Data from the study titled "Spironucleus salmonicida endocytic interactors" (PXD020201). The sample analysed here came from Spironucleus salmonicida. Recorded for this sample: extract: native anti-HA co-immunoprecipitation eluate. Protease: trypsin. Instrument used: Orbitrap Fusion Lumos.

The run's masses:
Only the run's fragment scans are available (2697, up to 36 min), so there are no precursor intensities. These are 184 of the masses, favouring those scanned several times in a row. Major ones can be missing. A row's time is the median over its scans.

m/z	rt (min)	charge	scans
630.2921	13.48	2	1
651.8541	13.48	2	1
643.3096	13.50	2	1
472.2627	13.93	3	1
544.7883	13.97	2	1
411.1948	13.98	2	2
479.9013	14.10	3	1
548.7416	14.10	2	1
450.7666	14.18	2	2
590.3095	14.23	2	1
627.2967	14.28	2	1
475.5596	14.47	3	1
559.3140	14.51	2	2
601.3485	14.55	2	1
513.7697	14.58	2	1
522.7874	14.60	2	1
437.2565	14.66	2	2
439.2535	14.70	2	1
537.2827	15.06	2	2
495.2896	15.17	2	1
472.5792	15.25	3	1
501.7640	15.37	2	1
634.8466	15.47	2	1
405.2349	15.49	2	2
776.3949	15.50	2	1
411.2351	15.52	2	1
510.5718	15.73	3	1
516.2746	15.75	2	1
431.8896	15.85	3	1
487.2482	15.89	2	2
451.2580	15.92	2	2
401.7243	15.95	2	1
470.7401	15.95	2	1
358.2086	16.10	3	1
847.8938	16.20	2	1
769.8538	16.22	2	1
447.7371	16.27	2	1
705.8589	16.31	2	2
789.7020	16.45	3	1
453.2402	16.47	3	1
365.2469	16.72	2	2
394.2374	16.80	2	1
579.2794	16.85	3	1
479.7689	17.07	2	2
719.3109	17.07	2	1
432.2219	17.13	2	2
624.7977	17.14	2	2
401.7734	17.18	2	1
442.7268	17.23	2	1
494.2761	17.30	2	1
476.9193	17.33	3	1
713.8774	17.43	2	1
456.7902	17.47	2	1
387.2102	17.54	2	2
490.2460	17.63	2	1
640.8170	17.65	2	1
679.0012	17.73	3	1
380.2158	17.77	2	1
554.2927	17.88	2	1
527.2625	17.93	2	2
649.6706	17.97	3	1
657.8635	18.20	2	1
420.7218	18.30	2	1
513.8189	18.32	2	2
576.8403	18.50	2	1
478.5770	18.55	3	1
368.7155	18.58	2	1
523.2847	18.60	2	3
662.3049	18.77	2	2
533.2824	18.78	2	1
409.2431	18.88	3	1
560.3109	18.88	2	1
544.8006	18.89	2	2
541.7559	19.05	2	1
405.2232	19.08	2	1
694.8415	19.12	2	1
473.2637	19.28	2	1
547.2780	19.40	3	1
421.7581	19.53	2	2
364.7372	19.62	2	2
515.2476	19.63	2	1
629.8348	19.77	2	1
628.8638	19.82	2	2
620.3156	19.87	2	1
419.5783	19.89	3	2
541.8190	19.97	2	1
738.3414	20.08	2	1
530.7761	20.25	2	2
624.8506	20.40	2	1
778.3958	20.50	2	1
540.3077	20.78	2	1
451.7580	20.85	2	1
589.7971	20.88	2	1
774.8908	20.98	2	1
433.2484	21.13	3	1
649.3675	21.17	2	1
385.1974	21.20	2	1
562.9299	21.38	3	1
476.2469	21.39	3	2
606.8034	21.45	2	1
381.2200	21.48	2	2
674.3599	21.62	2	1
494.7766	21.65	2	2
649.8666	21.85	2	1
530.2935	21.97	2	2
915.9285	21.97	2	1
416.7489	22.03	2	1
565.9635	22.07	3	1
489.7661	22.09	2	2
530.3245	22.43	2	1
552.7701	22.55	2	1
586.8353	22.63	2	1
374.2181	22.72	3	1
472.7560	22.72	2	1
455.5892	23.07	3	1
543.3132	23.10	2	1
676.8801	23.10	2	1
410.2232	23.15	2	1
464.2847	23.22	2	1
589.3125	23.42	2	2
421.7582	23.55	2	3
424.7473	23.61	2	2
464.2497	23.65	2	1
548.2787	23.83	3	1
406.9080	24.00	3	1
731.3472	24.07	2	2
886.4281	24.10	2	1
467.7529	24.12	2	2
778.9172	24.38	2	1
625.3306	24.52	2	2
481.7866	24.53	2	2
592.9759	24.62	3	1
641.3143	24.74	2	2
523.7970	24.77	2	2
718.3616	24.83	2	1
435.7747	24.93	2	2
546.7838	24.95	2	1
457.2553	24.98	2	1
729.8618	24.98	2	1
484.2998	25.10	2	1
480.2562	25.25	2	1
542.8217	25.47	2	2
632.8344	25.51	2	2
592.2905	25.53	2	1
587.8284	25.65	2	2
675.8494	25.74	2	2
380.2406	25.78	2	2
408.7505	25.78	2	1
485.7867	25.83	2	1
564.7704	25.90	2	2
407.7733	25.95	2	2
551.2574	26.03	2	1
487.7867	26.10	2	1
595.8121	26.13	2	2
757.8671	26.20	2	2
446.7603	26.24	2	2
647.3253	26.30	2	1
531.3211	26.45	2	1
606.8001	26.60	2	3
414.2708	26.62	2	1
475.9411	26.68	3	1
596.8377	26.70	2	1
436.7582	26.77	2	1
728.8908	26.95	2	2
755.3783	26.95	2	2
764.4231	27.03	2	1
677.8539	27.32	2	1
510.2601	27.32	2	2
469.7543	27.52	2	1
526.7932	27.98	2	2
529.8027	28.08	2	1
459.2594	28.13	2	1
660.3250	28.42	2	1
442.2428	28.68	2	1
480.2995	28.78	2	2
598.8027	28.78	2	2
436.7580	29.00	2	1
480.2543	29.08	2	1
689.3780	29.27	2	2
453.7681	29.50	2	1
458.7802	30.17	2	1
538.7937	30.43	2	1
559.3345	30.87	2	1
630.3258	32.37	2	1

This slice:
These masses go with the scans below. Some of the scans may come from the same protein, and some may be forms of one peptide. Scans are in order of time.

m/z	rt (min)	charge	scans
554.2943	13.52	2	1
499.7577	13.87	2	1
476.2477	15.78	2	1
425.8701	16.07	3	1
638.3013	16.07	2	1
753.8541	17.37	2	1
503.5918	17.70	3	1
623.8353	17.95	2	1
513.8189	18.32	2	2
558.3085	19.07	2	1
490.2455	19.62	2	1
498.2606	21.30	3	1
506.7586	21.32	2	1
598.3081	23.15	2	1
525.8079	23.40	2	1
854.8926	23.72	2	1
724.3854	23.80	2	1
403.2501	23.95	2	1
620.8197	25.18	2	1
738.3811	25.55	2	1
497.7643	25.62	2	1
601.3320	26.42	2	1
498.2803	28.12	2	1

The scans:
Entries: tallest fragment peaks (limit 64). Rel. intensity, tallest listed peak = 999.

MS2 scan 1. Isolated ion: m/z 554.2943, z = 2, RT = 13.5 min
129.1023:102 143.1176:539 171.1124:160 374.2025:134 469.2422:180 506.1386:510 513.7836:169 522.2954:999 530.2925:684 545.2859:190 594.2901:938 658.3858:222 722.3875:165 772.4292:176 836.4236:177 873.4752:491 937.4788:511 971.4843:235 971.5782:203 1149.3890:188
Best match: GLTNKGVGSM(ox)K (90%)
Protein: Ribosomal protein L15 (SS50377_12440, V6M2H6)
Peak assignments: y1-18 at 129.1023, a2 at 143.1176, b2 at 171.1124, y4-64 at 374.2025, y9^2 at 469.2422, precursor-64^2 at 522.2954, y6-64 at 530.2925, precursor-18^2 at 545.2859, y6 at 594.2901, y7-64 at 658.3858, y7 at 722.3875, y8-64 at 772.4292, y8 at 836.4236, y9-64 at 873.4752, y9 at 937.4788

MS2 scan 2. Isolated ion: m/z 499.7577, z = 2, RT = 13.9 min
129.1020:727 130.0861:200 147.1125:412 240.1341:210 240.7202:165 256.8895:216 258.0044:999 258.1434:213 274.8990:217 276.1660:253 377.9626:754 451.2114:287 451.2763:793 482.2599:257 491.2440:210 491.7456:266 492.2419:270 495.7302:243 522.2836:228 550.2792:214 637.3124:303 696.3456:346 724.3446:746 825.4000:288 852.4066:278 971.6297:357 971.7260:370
Best match: RYMVSSQK (99%)
Protein: Ankyrin repeat-containing protein (SS50377_13997, V6LQN0)
Peak assignments: y1-18 at 129.1020, y1-17 at 130.0861, y1 at 147.1125, y2-17 at 258.1434, b3 at 451.2114, precursor-17^2 at 491.2440, a4 at 522.2836, b4 at 550.2792, b5 at 637.3124, a6 at 696.3456, b6 at 724.3446, b7 at 852.4066

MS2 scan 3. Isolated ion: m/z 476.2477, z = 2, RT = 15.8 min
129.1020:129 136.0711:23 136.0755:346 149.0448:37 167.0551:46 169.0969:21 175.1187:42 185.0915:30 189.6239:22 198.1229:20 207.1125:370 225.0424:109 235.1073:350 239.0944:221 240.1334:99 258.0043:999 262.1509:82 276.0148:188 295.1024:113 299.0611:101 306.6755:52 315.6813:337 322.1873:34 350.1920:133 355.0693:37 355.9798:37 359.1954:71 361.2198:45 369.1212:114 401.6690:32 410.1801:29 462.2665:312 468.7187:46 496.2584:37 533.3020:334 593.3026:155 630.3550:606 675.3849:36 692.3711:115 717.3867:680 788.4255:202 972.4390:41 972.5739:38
Best match: YASPATVSR (99%)
Protein: Dynein heavy chain (SS50377_20700, A0A9P8M0H3)
Peak assignments: Imm-Y at 136.0755, internal PA at 169.0969, y1 at 175.1187, internal SP at 185.0915, a2 at 207.1125, b2 at 235.1073, y2 at 262.1509, y6-18^2 at 306.6755, y6^2 at 315.6813, y7-18^2 at 350.1920, y7^2 at 359.1954, y3 at 361.2198, y4 at 462.2665, y5 at 533.3020, y6 at 630.3550, y7 at 717.3867, y8 at 788.4255

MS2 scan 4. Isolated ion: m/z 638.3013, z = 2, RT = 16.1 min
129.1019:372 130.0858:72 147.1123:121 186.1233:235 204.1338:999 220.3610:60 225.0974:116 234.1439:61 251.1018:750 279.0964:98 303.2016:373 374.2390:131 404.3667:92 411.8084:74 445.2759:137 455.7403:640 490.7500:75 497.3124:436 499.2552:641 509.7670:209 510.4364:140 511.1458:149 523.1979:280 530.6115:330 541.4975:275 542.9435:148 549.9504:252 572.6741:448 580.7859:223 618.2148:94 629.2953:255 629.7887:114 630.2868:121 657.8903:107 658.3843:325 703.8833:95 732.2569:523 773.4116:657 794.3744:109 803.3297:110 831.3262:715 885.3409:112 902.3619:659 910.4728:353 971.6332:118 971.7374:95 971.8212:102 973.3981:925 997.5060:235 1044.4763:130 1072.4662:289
Best match: DYSHDNVAAVGK (99%)
Protein: Cation-transporting ATPase (SS50377_17669, V6LEI0)
Peak assignments: y1-18 at 129.1019, y1-17 at 130.0858, y1 at 147.1123, y2-18 at 186.1233, y2 at 204.1338, internal SH at 225.0974, a2 at 251.1018, b2 at 279.0964, y3 at 303.2016, y4 at 374.2390, y5 at 445.2759, y9^2 at 455.7403, y10^2 at 499.2552, y11^2 at 580.7859, b5 at 618.2148, precursor-18^2 at 629.2953, precursor-17^2 at 629.7887, precursor-17^2+i at 630.2868, y7 at 658.3843, b6 at 732.2569, y8 at 773.4116, a7 at 803.3297, b7 at 831.3262, b8-17 at 885.3409, b8 at 902.3619, y9 at 910.4728, b9 at 973.3981, y10 at 997.5060, a10 at 1044.4763, b10 at 1072.4662

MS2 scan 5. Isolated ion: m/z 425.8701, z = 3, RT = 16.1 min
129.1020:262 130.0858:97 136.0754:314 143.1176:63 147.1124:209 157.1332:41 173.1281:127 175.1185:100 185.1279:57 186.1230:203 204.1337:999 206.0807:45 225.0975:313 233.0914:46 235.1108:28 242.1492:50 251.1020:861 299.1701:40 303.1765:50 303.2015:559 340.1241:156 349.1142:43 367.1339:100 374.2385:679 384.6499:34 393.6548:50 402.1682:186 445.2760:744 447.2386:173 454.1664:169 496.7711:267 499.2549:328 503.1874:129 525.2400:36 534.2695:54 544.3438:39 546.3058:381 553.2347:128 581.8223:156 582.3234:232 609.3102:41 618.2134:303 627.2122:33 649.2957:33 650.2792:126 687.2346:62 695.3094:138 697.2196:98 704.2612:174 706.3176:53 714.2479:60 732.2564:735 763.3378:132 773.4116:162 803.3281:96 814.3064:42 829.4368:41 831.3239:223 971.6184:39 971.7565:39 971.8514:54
Same neutral mass as scan 4, at another charge and at about the same time. Shared peaks include that scan's b7, y1, y2, y3, y4, y5, y8 and y10^2.
Best match: DYSHDNVAAVGK (99%)
Protein: Cation-transporting ATPase (SS50377_17669, V6LEI0)
Peak assignments: y1-18 at 129.1020, y1-17 at 130.0858, Imm-Y at 136.0754, y1 at 147.1124, y2-18 at 186.1230, y2 at 204.1337, internal SH at 225.0975, internal VAA at 242.1492, a2 at 251.1020, internal AAVG at 299.1701, y3 at 303.2015, internal SHD at 340.1241, internal HDN at 367.1339, y4 at 374.2385, y5 at 445.2760, internal SHDN at 454.1664, y10^2 at 499.2549, b4 at 503.1874, y6 at 544.3438, b5 at 618.2134, a6 at 704.2612, b6-18 at 714.2479, b6 at 732.2564, y8 at 773.4116, a7 at 803.3281, b7 at 831.3239

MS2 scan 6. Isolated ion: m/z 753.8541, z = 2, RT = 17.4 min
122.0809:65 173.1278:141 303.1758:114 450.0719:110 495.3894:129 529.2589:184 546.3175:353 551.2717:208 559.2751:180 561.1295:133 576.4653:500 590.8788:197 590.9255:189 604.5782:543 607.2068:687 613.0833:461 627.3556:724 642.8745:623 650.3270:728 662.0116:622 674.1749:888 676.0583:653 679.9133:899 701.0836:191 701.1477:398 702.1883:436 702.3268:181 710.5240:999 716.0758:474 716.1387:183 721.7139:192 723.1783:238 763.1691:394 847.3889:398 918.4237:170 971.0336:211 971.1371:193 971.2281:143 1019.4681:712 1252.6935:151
Best match: SLTDATADSNVEQR (90%)
Protein: Dynein heavy chain (SS50377_20700, A0A9P8M0H3)
Peak assignments: a2 at 173.1278, y2 at 303.1758, y7 at 847.3889, y8 at 918.4237, y9 at 1019.4681

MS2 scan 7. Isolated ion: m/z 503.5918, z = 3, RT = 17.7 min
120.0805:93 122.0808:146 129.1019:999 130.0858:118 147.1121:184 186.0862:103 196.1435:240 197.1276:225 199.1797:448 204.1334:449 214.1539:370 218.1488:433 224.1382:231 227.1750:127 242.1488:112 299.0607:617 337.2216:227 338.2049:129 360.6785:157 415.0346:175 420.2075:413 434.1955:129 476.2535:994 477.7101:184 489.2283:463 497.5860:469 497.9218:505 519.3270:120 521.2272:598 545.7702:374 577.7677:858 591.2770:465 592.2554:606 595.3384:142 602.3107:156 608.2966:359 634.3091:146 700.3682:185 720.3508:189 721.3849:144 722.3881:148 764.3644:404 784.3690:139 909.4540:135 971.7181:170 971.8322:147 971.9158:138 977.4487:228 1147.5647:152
Best match: QLIISSM(ox)KGDSEGK (99%)
Protein: Cation-transporting ATPase (SS50377_17669, V6LEI0)
Peak assignments: y1-18 at 129.1019, y1-17 at 130.0858, y1 at 147.1121, internal LI-28 at 199.1797, y2 at 204.1334, a2 at 214.1539, b2-18 at 224.1382, internal LI at 227.1750, b2 at 242.1488, b3-18 at 337.2216, b3-17 at 338.2049, y7^2 at 360.6785, y4 at 420.2075, y8^2 at 434.1955, y9^2 at 477.7101, y10-64^2 at 489.2283, precursor-18^3 at 497.5860, precursor-18^3+i at 497.9218, y10^2 at 521.2272, y11-64^2 at 545.7702, y11^2 at 577.7677, y6 at 592.2554, y12-64^2 at 602.3107, y12^2 at 634.3091, y7 at 720.3508, y10-64 at 977.4487

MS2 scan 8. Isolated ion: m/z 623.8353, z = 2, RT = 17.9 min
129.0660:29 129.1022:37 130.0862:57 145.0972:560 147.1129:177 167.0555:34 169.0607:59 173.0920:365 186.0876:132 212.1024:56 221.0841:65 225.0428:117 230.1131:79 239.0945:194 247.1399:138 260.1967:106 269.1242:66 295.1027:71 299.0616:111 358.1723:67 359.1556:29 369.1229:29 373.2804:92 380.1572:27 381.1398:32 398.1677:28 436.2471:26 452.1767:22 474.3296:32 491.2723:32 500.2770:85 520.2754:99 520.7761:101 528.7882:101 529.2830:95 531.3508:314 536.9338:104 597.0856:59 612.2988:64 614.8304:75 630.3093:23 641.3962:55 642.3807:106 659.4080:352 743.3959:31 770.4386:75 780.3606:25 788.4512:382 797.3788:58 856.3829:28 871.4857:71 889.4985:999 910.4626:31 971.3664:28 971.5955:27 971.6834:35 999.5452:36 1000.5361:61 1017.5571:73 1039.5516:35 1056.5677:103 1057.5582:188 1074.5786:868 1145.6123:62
Best match: TAGQTEQGTLIK (99%)
Protein: Cation-transporting ATPase (SS50377_17669, V6LEI0)
Peak assignments: internal AG at 129.0660, y1-18 at 129.1022, y1-17 at 130.0862, a2 at 145.0972, y1 at 147.1129, b2 at 173.0920, internal GQ at 186.0876, b3-18 at 212.1024, b3 at 230.1131, y2 at 260.1967, b4 at 358.1723, internal QTE at 359.1556, y3 at 373.2804, y8-18^2 at 436.2471, y4 at 474.3296, y9-18^2 at 500.2770, y10-18^2 at 528.7882, y10-17^2 at 529.2830, y5 at 531.3508, precursor-18^2 at 614.8304, y6-18 at 641.3962, y6-17 at 642.3807, y6 at 659.4080, y7-18 at 770.4386, y7 at 788.4512, b9-18 at 856.3829, y8-18 at 871.4857, y8 at 889.4985, y9-18 at 999.5452, y9-17 at 1000.5361, y9 at 1017.5571, y10-18 at 1056.5677, y10-17 at 1057.5582, y10 at 1074.5786, y11 at 1145.6123

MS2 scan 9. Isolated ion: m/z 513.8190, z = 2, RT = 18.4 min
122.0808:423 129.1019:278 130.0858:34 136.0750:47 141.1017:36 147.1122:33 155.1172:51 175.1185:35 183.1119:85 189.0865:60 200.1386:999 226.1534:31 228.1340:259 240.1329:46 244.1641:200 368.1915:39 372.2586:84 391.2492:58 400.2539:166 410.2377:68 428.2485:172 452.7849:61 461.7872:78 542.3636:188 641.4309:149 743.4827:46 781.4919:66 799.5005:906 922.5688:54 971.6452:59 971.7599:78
Best match: NIGTVGLKPK (99%)
Protein: Ribosomal protein L15 (SS50377_12440, V6M2H6)
Peak assignments: y1-18 at 129.1019, y1-17 at 130.0858, y1 at 147.1122, a2 at 200.1386, y2-18 at 226.1534, b2 at 228.1340, y2 at 244.1641, b4-18 at 368.1915, y3 at 372.2586, y8-18^2 at 391.2492, y8^2 at 400.2539, y5 at 542.3636, y6 at 641.4309, y8-18 at 781.4919, y8 at 799.5005

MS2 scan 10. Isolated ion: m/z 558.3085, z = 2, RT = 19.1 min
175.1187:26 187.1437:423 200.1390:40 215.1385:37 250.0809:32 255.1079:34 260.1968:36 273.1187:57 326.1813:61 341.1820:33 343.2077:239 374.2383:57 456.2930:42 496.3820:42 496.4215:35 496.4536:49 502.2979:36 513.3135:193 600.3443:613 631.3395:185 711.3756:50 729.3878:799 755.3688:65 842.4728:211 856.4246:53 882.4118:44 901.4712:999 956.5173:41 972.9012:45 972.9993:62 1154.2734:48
Best match: TIGNVEQNIK (99%)
Protein: Dynein heavy chain (SS50377_20700, A0A9P8M0H3)
Peak assignments: a2 at 187.1437, b2 at 215.1385, y2 at 260.1968, y3 at 374.2383, y4 at 502.2979, y5 at 631.3395, y8 at 901.4712

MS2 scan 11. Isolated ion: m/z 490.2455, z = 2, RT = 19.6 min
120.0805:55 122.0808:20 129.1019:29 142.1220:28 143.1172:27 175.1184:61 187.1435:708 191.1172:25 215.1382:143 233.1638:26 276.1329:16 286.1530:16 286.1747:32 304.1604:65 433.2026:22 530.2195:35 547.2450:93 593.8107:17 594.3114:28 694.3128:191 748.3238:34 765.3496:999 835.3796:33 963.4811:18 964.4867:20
Best match: TIAFNEER (99%)
Protein: Cation-transporting ATPase (SS50377_17669, V6LEI0)
Peak assignments: Imm-F at 120.0805, y1 at 175.1184, a2 at 187.1435, b2 at 215.1382, y2-18 at 286.1530, b3 at 286.1747, y2 at 304.1604, y3 at 433.2026, y4-17 at 530.2195, y4 at 547.2450, y5 at 694.3128, y6-17 at 748.3238, y6 at 765.3496

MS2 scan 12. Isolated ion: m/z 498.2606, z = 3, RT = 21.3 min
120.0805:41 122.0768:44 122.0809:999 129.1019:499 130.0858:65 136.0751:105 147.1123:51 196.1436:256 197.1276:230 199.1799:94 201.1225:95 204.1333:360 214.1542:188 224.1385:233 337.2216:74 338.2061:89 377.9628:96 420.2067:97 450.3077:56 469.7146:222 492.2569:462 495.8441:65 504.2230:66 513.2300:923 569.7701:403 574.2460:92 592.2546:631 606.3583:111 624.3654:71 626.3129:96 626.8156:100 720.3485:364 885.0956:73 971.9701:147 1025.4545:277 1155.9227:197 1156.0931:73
Against scan 7, this peptide measures about 15.99 Da lighter. The peaks in common include that scan's y1, y2, y4, y6 and y7. Shifted by that mass, divided by the ion's charge: that scan's y9^2 to 469.7146, y10^2 to 513.2300, y11^2 to 569.7701, y12^2 to 626.3129.
Best match: QLIISSMKGDSEGK (99%)
Protein: Cation-transporting ATPase (SS50377_17669, V6LEI0)
Peak assignments: y1-18 at 129.1019, y1-17 at 130.0858, y1 at 147.1123, internal IS at 201.1225, y2 at 204.1333, a2 at 214.1542, b2-18 at 224.1385, b3-18 at 337.2216, b3-17 at 338.2061, y4 at 420.2067, b4-18 at 450.3077, y9^2 at 469.7146, precursor-18^3 at 492.2569, y10-18^2 at 504.2230, y10^2 at 513.2300, y11^2 at 569.7701, y6-18 at 574.2460, y6 at 592.2546, b6-18 at 624.3654, y12^2 at 626.3129, y12^2+i at 626.8156, y7 at 720.3485, y10 at 1025.4545

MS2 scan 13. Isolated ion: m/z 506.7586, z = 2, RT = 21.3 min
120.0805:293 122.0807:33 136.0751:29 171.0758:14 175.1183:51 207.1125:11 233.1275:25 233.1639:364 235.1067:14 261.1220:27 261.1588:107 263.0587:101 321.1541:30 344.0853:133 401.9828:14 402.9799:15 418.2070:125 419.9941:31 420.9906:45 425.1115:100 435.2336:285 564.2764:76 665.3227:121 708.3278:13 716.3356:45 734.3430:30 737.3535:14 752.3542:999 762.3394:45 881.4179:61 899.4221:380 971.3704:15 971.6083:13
Best match: IFSTEPYR (99%)
Protein: Cation-transporting ATPase (SS50377_17669, V6LEI0)
Peak assignments: Imm-F at 120.0805, Imm-Y at 136.0751, y1 at 175.1183, internal FS-28 at 207.1125, internal PY-28 at 233.1275, a2 at 233.1639, internal FS at 235.1067, internal PY at 261.1220, b2 at 261.1588, y2-17 at 321.1541, y3-17 at 418.2070, y3 at 435.2336, y4 at 564.2764, y5 at 665.3227, y6-18 at 734.3430, y6 at 752.3542, y7-18 at 881.4179, y7 at 899.4221

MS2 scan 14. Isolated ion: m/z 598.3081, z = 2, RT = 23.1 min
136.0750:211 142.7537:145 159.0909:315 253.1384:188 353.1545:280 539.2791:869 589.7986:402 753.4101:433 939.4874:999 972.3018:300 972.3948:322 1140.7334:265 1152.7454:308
Best match: QQWTITYQK (90%)
Protein: Cathepsin L (SS50377_18784, V6LBC1)
Peak assignments: Imm-Y at 136.0750, Imm-W at 159.0909, y4 at 539.2791, precursor-17^2 at 589.7986, y6 at 753.4101, y7 at 939.4874

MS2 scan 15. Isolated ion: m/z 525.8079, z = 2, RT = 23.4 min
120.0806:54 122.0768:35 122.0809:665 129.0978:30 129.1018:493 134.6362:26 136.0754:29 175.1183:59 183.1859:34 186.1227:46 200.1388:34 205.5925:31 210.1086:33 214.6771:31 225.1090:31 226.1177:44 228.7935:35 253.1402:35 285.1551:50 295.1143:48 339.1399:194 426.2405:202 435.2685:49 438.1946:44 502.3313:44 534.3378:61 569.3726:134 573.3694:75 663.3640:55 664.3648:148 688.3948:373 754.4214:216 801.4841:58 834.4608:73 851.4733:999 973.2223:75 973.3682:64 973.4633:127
Best match: AKPGYVIFR (99%)
Protein: Ribosomal protein L15 (SS50377_12440, V6M2H6)
Peak assignments: Imm-F at 120.0806, Imm-Y at 136.0754, y1 at 175.1183, b2 at 200.1388, y7^2 at 426.2405, y3 at 435.2685, y4 at 534.3378, y6 at 754.4214, y7 at 851.4733

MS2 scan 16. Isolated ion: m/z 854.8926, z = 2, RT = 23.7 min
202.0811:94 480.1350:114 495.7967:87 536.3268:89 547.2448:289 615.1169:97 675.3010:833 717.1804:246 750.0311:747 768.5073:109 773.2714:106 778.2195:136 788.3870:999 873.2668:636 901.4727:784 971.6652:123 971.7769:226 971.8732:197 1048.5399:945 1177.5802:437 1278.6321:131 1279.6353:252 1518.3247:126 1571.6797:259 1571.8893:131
Best match: SNNDTEFIIQENER (99%)
Protein: Dynein heavy chain (SS50377_20700, A0A9P8M0H3)
Peak assignments: b2 at 202.0811, y4 at 547.2448, y5 at 675.3010, y6 at 788.3870, y7 at 901.4727, y8 at 1048.5399, y9 at 1177.5802, y10 at 1278.6321

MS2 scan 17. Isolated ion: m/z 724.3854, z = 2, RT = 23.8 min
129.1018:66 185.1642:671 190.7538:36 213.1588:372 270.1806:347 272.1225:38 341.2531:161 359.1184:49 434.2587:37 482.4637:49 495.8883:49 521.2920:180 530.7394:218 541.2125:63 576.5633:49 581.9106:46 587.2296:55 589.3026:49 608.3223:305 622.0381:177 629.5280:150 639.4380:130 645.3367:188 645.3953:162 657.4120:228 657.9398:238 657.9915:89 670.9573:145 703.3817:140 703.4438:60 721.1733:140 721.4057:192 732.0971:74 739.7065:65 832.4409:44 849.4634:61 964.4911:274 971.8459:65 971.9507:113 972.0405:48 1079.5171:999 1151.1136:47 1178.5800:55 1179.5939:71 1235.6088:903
Best match: VLGVDDQLSSTSVK (99%)
Protein: Cation-transporting ATPase (SS50377_17669, V6LEI0)
Peak assignments: y1-18 at 129.1018, a2 at 185.1642, b2 at 213.1588, b3 at 270.1806, internal GVD at 272.1225, internal DDQ at 359.1184, y4 at 434.2587, y5 at 521.2920, y6 at 608.3223, y7 at 721.4057, y8-17 at 832.4409, y8 at 849.4634, y9 at 964.4911, y10 at 1079.5171, y11 at 1178.5800, y12 at 1235.6088

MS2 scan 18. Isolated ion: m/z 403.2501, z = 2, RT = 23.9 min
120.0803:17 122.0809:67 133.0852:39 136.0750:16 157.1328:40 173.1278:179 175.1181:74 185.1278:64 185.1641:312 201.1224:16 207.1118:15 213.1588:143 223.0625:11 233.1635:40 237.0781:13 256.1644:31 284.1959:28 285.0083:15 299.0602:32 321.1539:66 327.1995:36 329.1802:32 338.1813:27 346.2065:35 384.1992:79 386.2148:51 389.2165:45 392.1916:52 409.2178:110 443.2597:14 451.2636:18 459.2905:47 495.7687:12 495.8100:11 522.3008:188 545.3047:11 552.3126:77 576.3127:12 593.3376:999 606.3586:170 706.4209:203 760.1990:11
Best match: VLALAYR (99%)
Protein: Cation-transporting ATPase (SS50377_17669, V6LEI0)
Peak assignments: Imm-Y at 136.0750, internal LA-28 at 157.1328, y1 at 175.1181, internal LA at 185.1278, a2 at 185.1641, b2 at 213.1588, internal ALA at 256.1644, b3 at 284.1959, y2-17 at 321.1539, y2 at 338.1813, y3-17 at 392.1916, y3 at 409.2178, y4 at 522.3008, y5-17 at 576.3127, y5 at 593.3376, y6 at 706.4209

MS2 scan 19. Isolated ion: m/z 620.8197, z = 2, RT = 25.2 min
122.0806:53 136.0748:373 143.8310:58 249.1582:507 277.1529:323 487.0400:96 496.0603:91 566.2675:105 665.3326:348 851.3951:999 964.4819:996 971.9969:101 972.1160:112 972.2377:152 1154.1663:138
Best match: YLIGEVNYGGR (90%)
Protein: Dynein heavy chain (SS50377_20700, A0A9P8M0H3)
Peak assignments: Imm-Y at 136.0748, a2 at 249.1582, b2 at 277.1529, y5 at 566.2675, y6 at 665.3326, y8 at 851.3951, y9 at 964.4819

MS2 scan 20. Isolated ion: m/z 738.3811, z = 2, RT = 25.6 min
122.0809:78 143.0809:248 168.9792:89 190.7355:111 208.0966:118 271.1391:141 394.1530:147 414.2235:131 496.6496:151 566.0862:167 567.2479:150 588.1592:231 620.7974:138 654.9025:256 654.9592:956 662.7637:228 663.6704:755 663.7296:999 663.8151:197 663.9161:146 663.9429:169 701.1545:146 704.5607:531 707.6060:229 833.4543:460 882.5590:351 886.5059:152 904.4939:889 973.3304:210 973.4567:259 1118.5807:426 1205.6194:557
Best match: AAQSDVATMNNILK (90%)
Protein: Dynein heavy chain (SS50377_20700, A0A9P8M0H3)
Peak assignments: b2 at 143.0809, b3 at 271.1391, y7 at 833.4543, y8 at 904.4939, y10 at 1118.5807, y11 at 1205.6194

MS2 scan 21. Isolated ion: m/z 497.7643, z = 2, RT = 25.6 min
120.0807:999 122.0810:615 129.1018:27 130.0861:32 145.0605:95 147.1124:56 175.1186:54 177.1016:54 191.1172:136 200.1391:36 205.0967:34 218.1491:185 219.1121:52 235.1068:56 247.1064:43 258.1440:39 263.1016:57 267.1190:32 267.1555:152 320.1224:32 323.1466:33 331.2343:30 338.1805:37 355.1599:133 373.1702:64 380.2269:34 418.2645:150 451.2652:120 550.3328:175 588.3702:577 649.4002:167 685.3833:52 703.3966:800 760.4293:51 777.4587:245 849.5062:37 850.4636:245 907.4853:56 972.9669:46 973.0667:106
Best match: SGFDGLSIAK (99%)
Protein: Cathepsin L (SS50377_18784, V6LBC1)
Peak assignments: Imm-F at 120.0807, y1-18 at 129.1018, y1-17 at 130.0861, b2 at 145.0605, y1 at 147.1124, internal GF-28 at 177.1016, y2-18 at 200.1391, internal GF at 205.0967, y2 at 218.1491, internal FD-28 at 235.1068, internal GLS at 258.1440, internal FD at 263.1016, internal GFD at 320.1224, y3 at 331.2343, internal DGLS at 373.1702, y4 at 418.2645, y6 at 588.3702, y7-18 at 685.3833, y7 at 703.3966, y8 at 850.4636, y9 at 907.4853

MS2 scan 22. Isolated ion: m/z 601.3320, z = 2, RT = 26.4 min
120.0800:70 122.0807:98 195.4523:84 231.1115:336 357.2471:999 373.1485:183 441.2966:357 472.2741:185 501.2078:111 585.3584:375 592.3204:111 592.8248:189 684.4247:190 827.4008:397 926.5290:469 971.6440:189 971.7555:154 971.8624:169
Best match: QFNQVLDPIK (99%)
Protein: Cation-transporting ATPase (SS50377_17669, V6LEI0)
Peak assignments: Imm-F at 120.0800, y3 at 357.2471, b3-17 at 373.1485, y4 at 472.2741, b4-17 at 501.2078, y5 at 585.3584, precursor-18^2 at 592.3204, y6 at 684.4247, b7-18 at 827.4008, y8 at 926.5290

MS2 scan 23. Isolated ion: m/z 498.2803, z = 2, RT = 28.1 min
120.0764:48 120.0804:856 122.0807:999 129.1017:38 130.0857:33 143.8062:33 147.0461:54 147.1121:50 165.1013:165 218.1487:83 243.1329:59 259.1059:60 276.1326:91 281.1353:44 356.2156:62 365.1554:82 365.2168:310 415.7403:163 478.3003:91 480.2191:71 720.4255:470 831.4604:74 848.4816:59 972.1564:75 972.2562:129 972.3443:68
Best match: FQEILFAK (99%)
Protein: Cation-transporting ATPase (SS50377_17669, V6LEI0)
Peak assignments: Imm-F at 120.0804, y1-18 at 129.1017, y1-17 at 130.0857, y1 at 147.1121, y2 at 218.1487, internal EI at 243.1329, b2-17 at 259.1059, b2 at 276.1326, internal EIL at 356.2156, y3 at 365.2168, y7-18^2 at 415.7403, y4 at 478.3003, y6 at 720.4255, y7-17 at 831.4604, y7 at 848.4816

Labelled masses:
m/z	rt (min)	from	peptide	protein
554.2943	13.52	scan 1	GLTNKGVGSM(ox)K	Ribosomal protein L15 (V6M2H6)
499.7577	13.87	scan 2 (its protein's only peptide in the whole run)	RYMVSSQK	Ankyrin repeat-containing protein (V6LQN0) (rests on one peptide)
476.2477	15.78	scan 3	YASPATVSR	Dynein heavy chain (A0A9P8M0H3)
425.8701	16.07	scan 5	DYSHDNVAAVGK	Cation-transporting ATPase (V6LEI0)
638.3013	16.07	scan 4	DYSHDNVAAVGK	Cation-transporting ATPase (V6LEI0)
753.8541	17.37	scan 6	SLTDATADSNVEQR	Dynein heavy chain (A0A9P8M0H3)
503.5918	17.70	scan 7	QLIISSM(ox)KGDSEGK	Cation-transporting ATPase (V6LEI0)
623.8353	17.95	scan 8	TAGQTEQGTLIK	Cation-transporting ATPase (V6LEI0)
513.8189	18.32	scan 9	NIGTVGLKPK	Ribosomal protein L15 (V6M2H6)
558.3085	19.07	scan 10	TIGNVEQNIK	Dynein heavy chain (A0A9P8M0H3)
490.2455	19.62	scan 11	TIAFNEER	Cation-transporting ATPase (V6LEI0)
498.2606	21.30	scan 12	QLIISSMKGDSEGK	Cation-transporting ATPase (V6LEI0)
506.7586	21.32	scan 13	IFSTEPYR	Cation-transporting ATPase (V6LEI0)
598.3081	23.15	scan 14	QQWTITYQK	Cathepsin L (V6LBC1)
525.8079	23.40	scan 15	AKPGYVIFR	Ribosomal protein L15 (V6M2H6)
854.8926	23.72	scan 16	SNNDTEFIIQENER	Dynein heavy chain (A0A9P8M0H3)
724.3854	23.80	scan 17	VLGVDDQLSSTSVK	Cation-transporting ATPase (V6LEI0)
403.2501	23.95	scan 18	VLALAYR	Cation-transporting ATPase (V6LEI0)
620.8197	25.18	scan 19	YLIGEVNYGGR	Dynein heavy chain (A0A9P8M0H3)
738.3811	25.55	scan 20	AAQSDVATMNNILK	Dynein heavy chain (A0A9P8M0H3)
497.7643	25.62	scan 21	SGFDGLSIAK	Cathepsin L (V6LBC1)
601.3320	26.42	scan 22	QFNQVLDPIK	Cation-transporting ATPase (V6LEI0)
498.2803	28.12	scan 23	FQEILFAK	Cation-transporting ATPase (V6LEI0)

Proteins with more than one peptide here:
- Scans 1, 9 and 15: 3 peptides of Ribosomal protein L15 (SS50377_12440, V6M2H6). These scans cover residues 55-63, 86-95 and 173-183 of its 204 residues.
- Scans 3, 6, 10, 16, 19 and 20: 6 peptides of Dynein heavy chain (SS50377_20700, A0A9P8M0H3). These scans cover residues 181-194, 677-690, 856-865, 2648-2656, 4257-4270 and 4725-4735 of its 5158 residues.
- Scans 4, 5, 7, 8, 11, 12, 13, 17, 18, 22 and 23: 9 peptides of Cation-transporting ATPase (SS50377_17669, V6LEI0). These scans cover residues 64-73, 321-332, 355-362, 449-468, 545-552, 577-590, 717-723 and 865-878 of its 1238 residues.
- Scans 14 and 21: 2 peptides of Cathepsin L (SS50377_18784, V6LBC1). These scans cover residues 762-770 and 1066-1075 of its 1154 residues.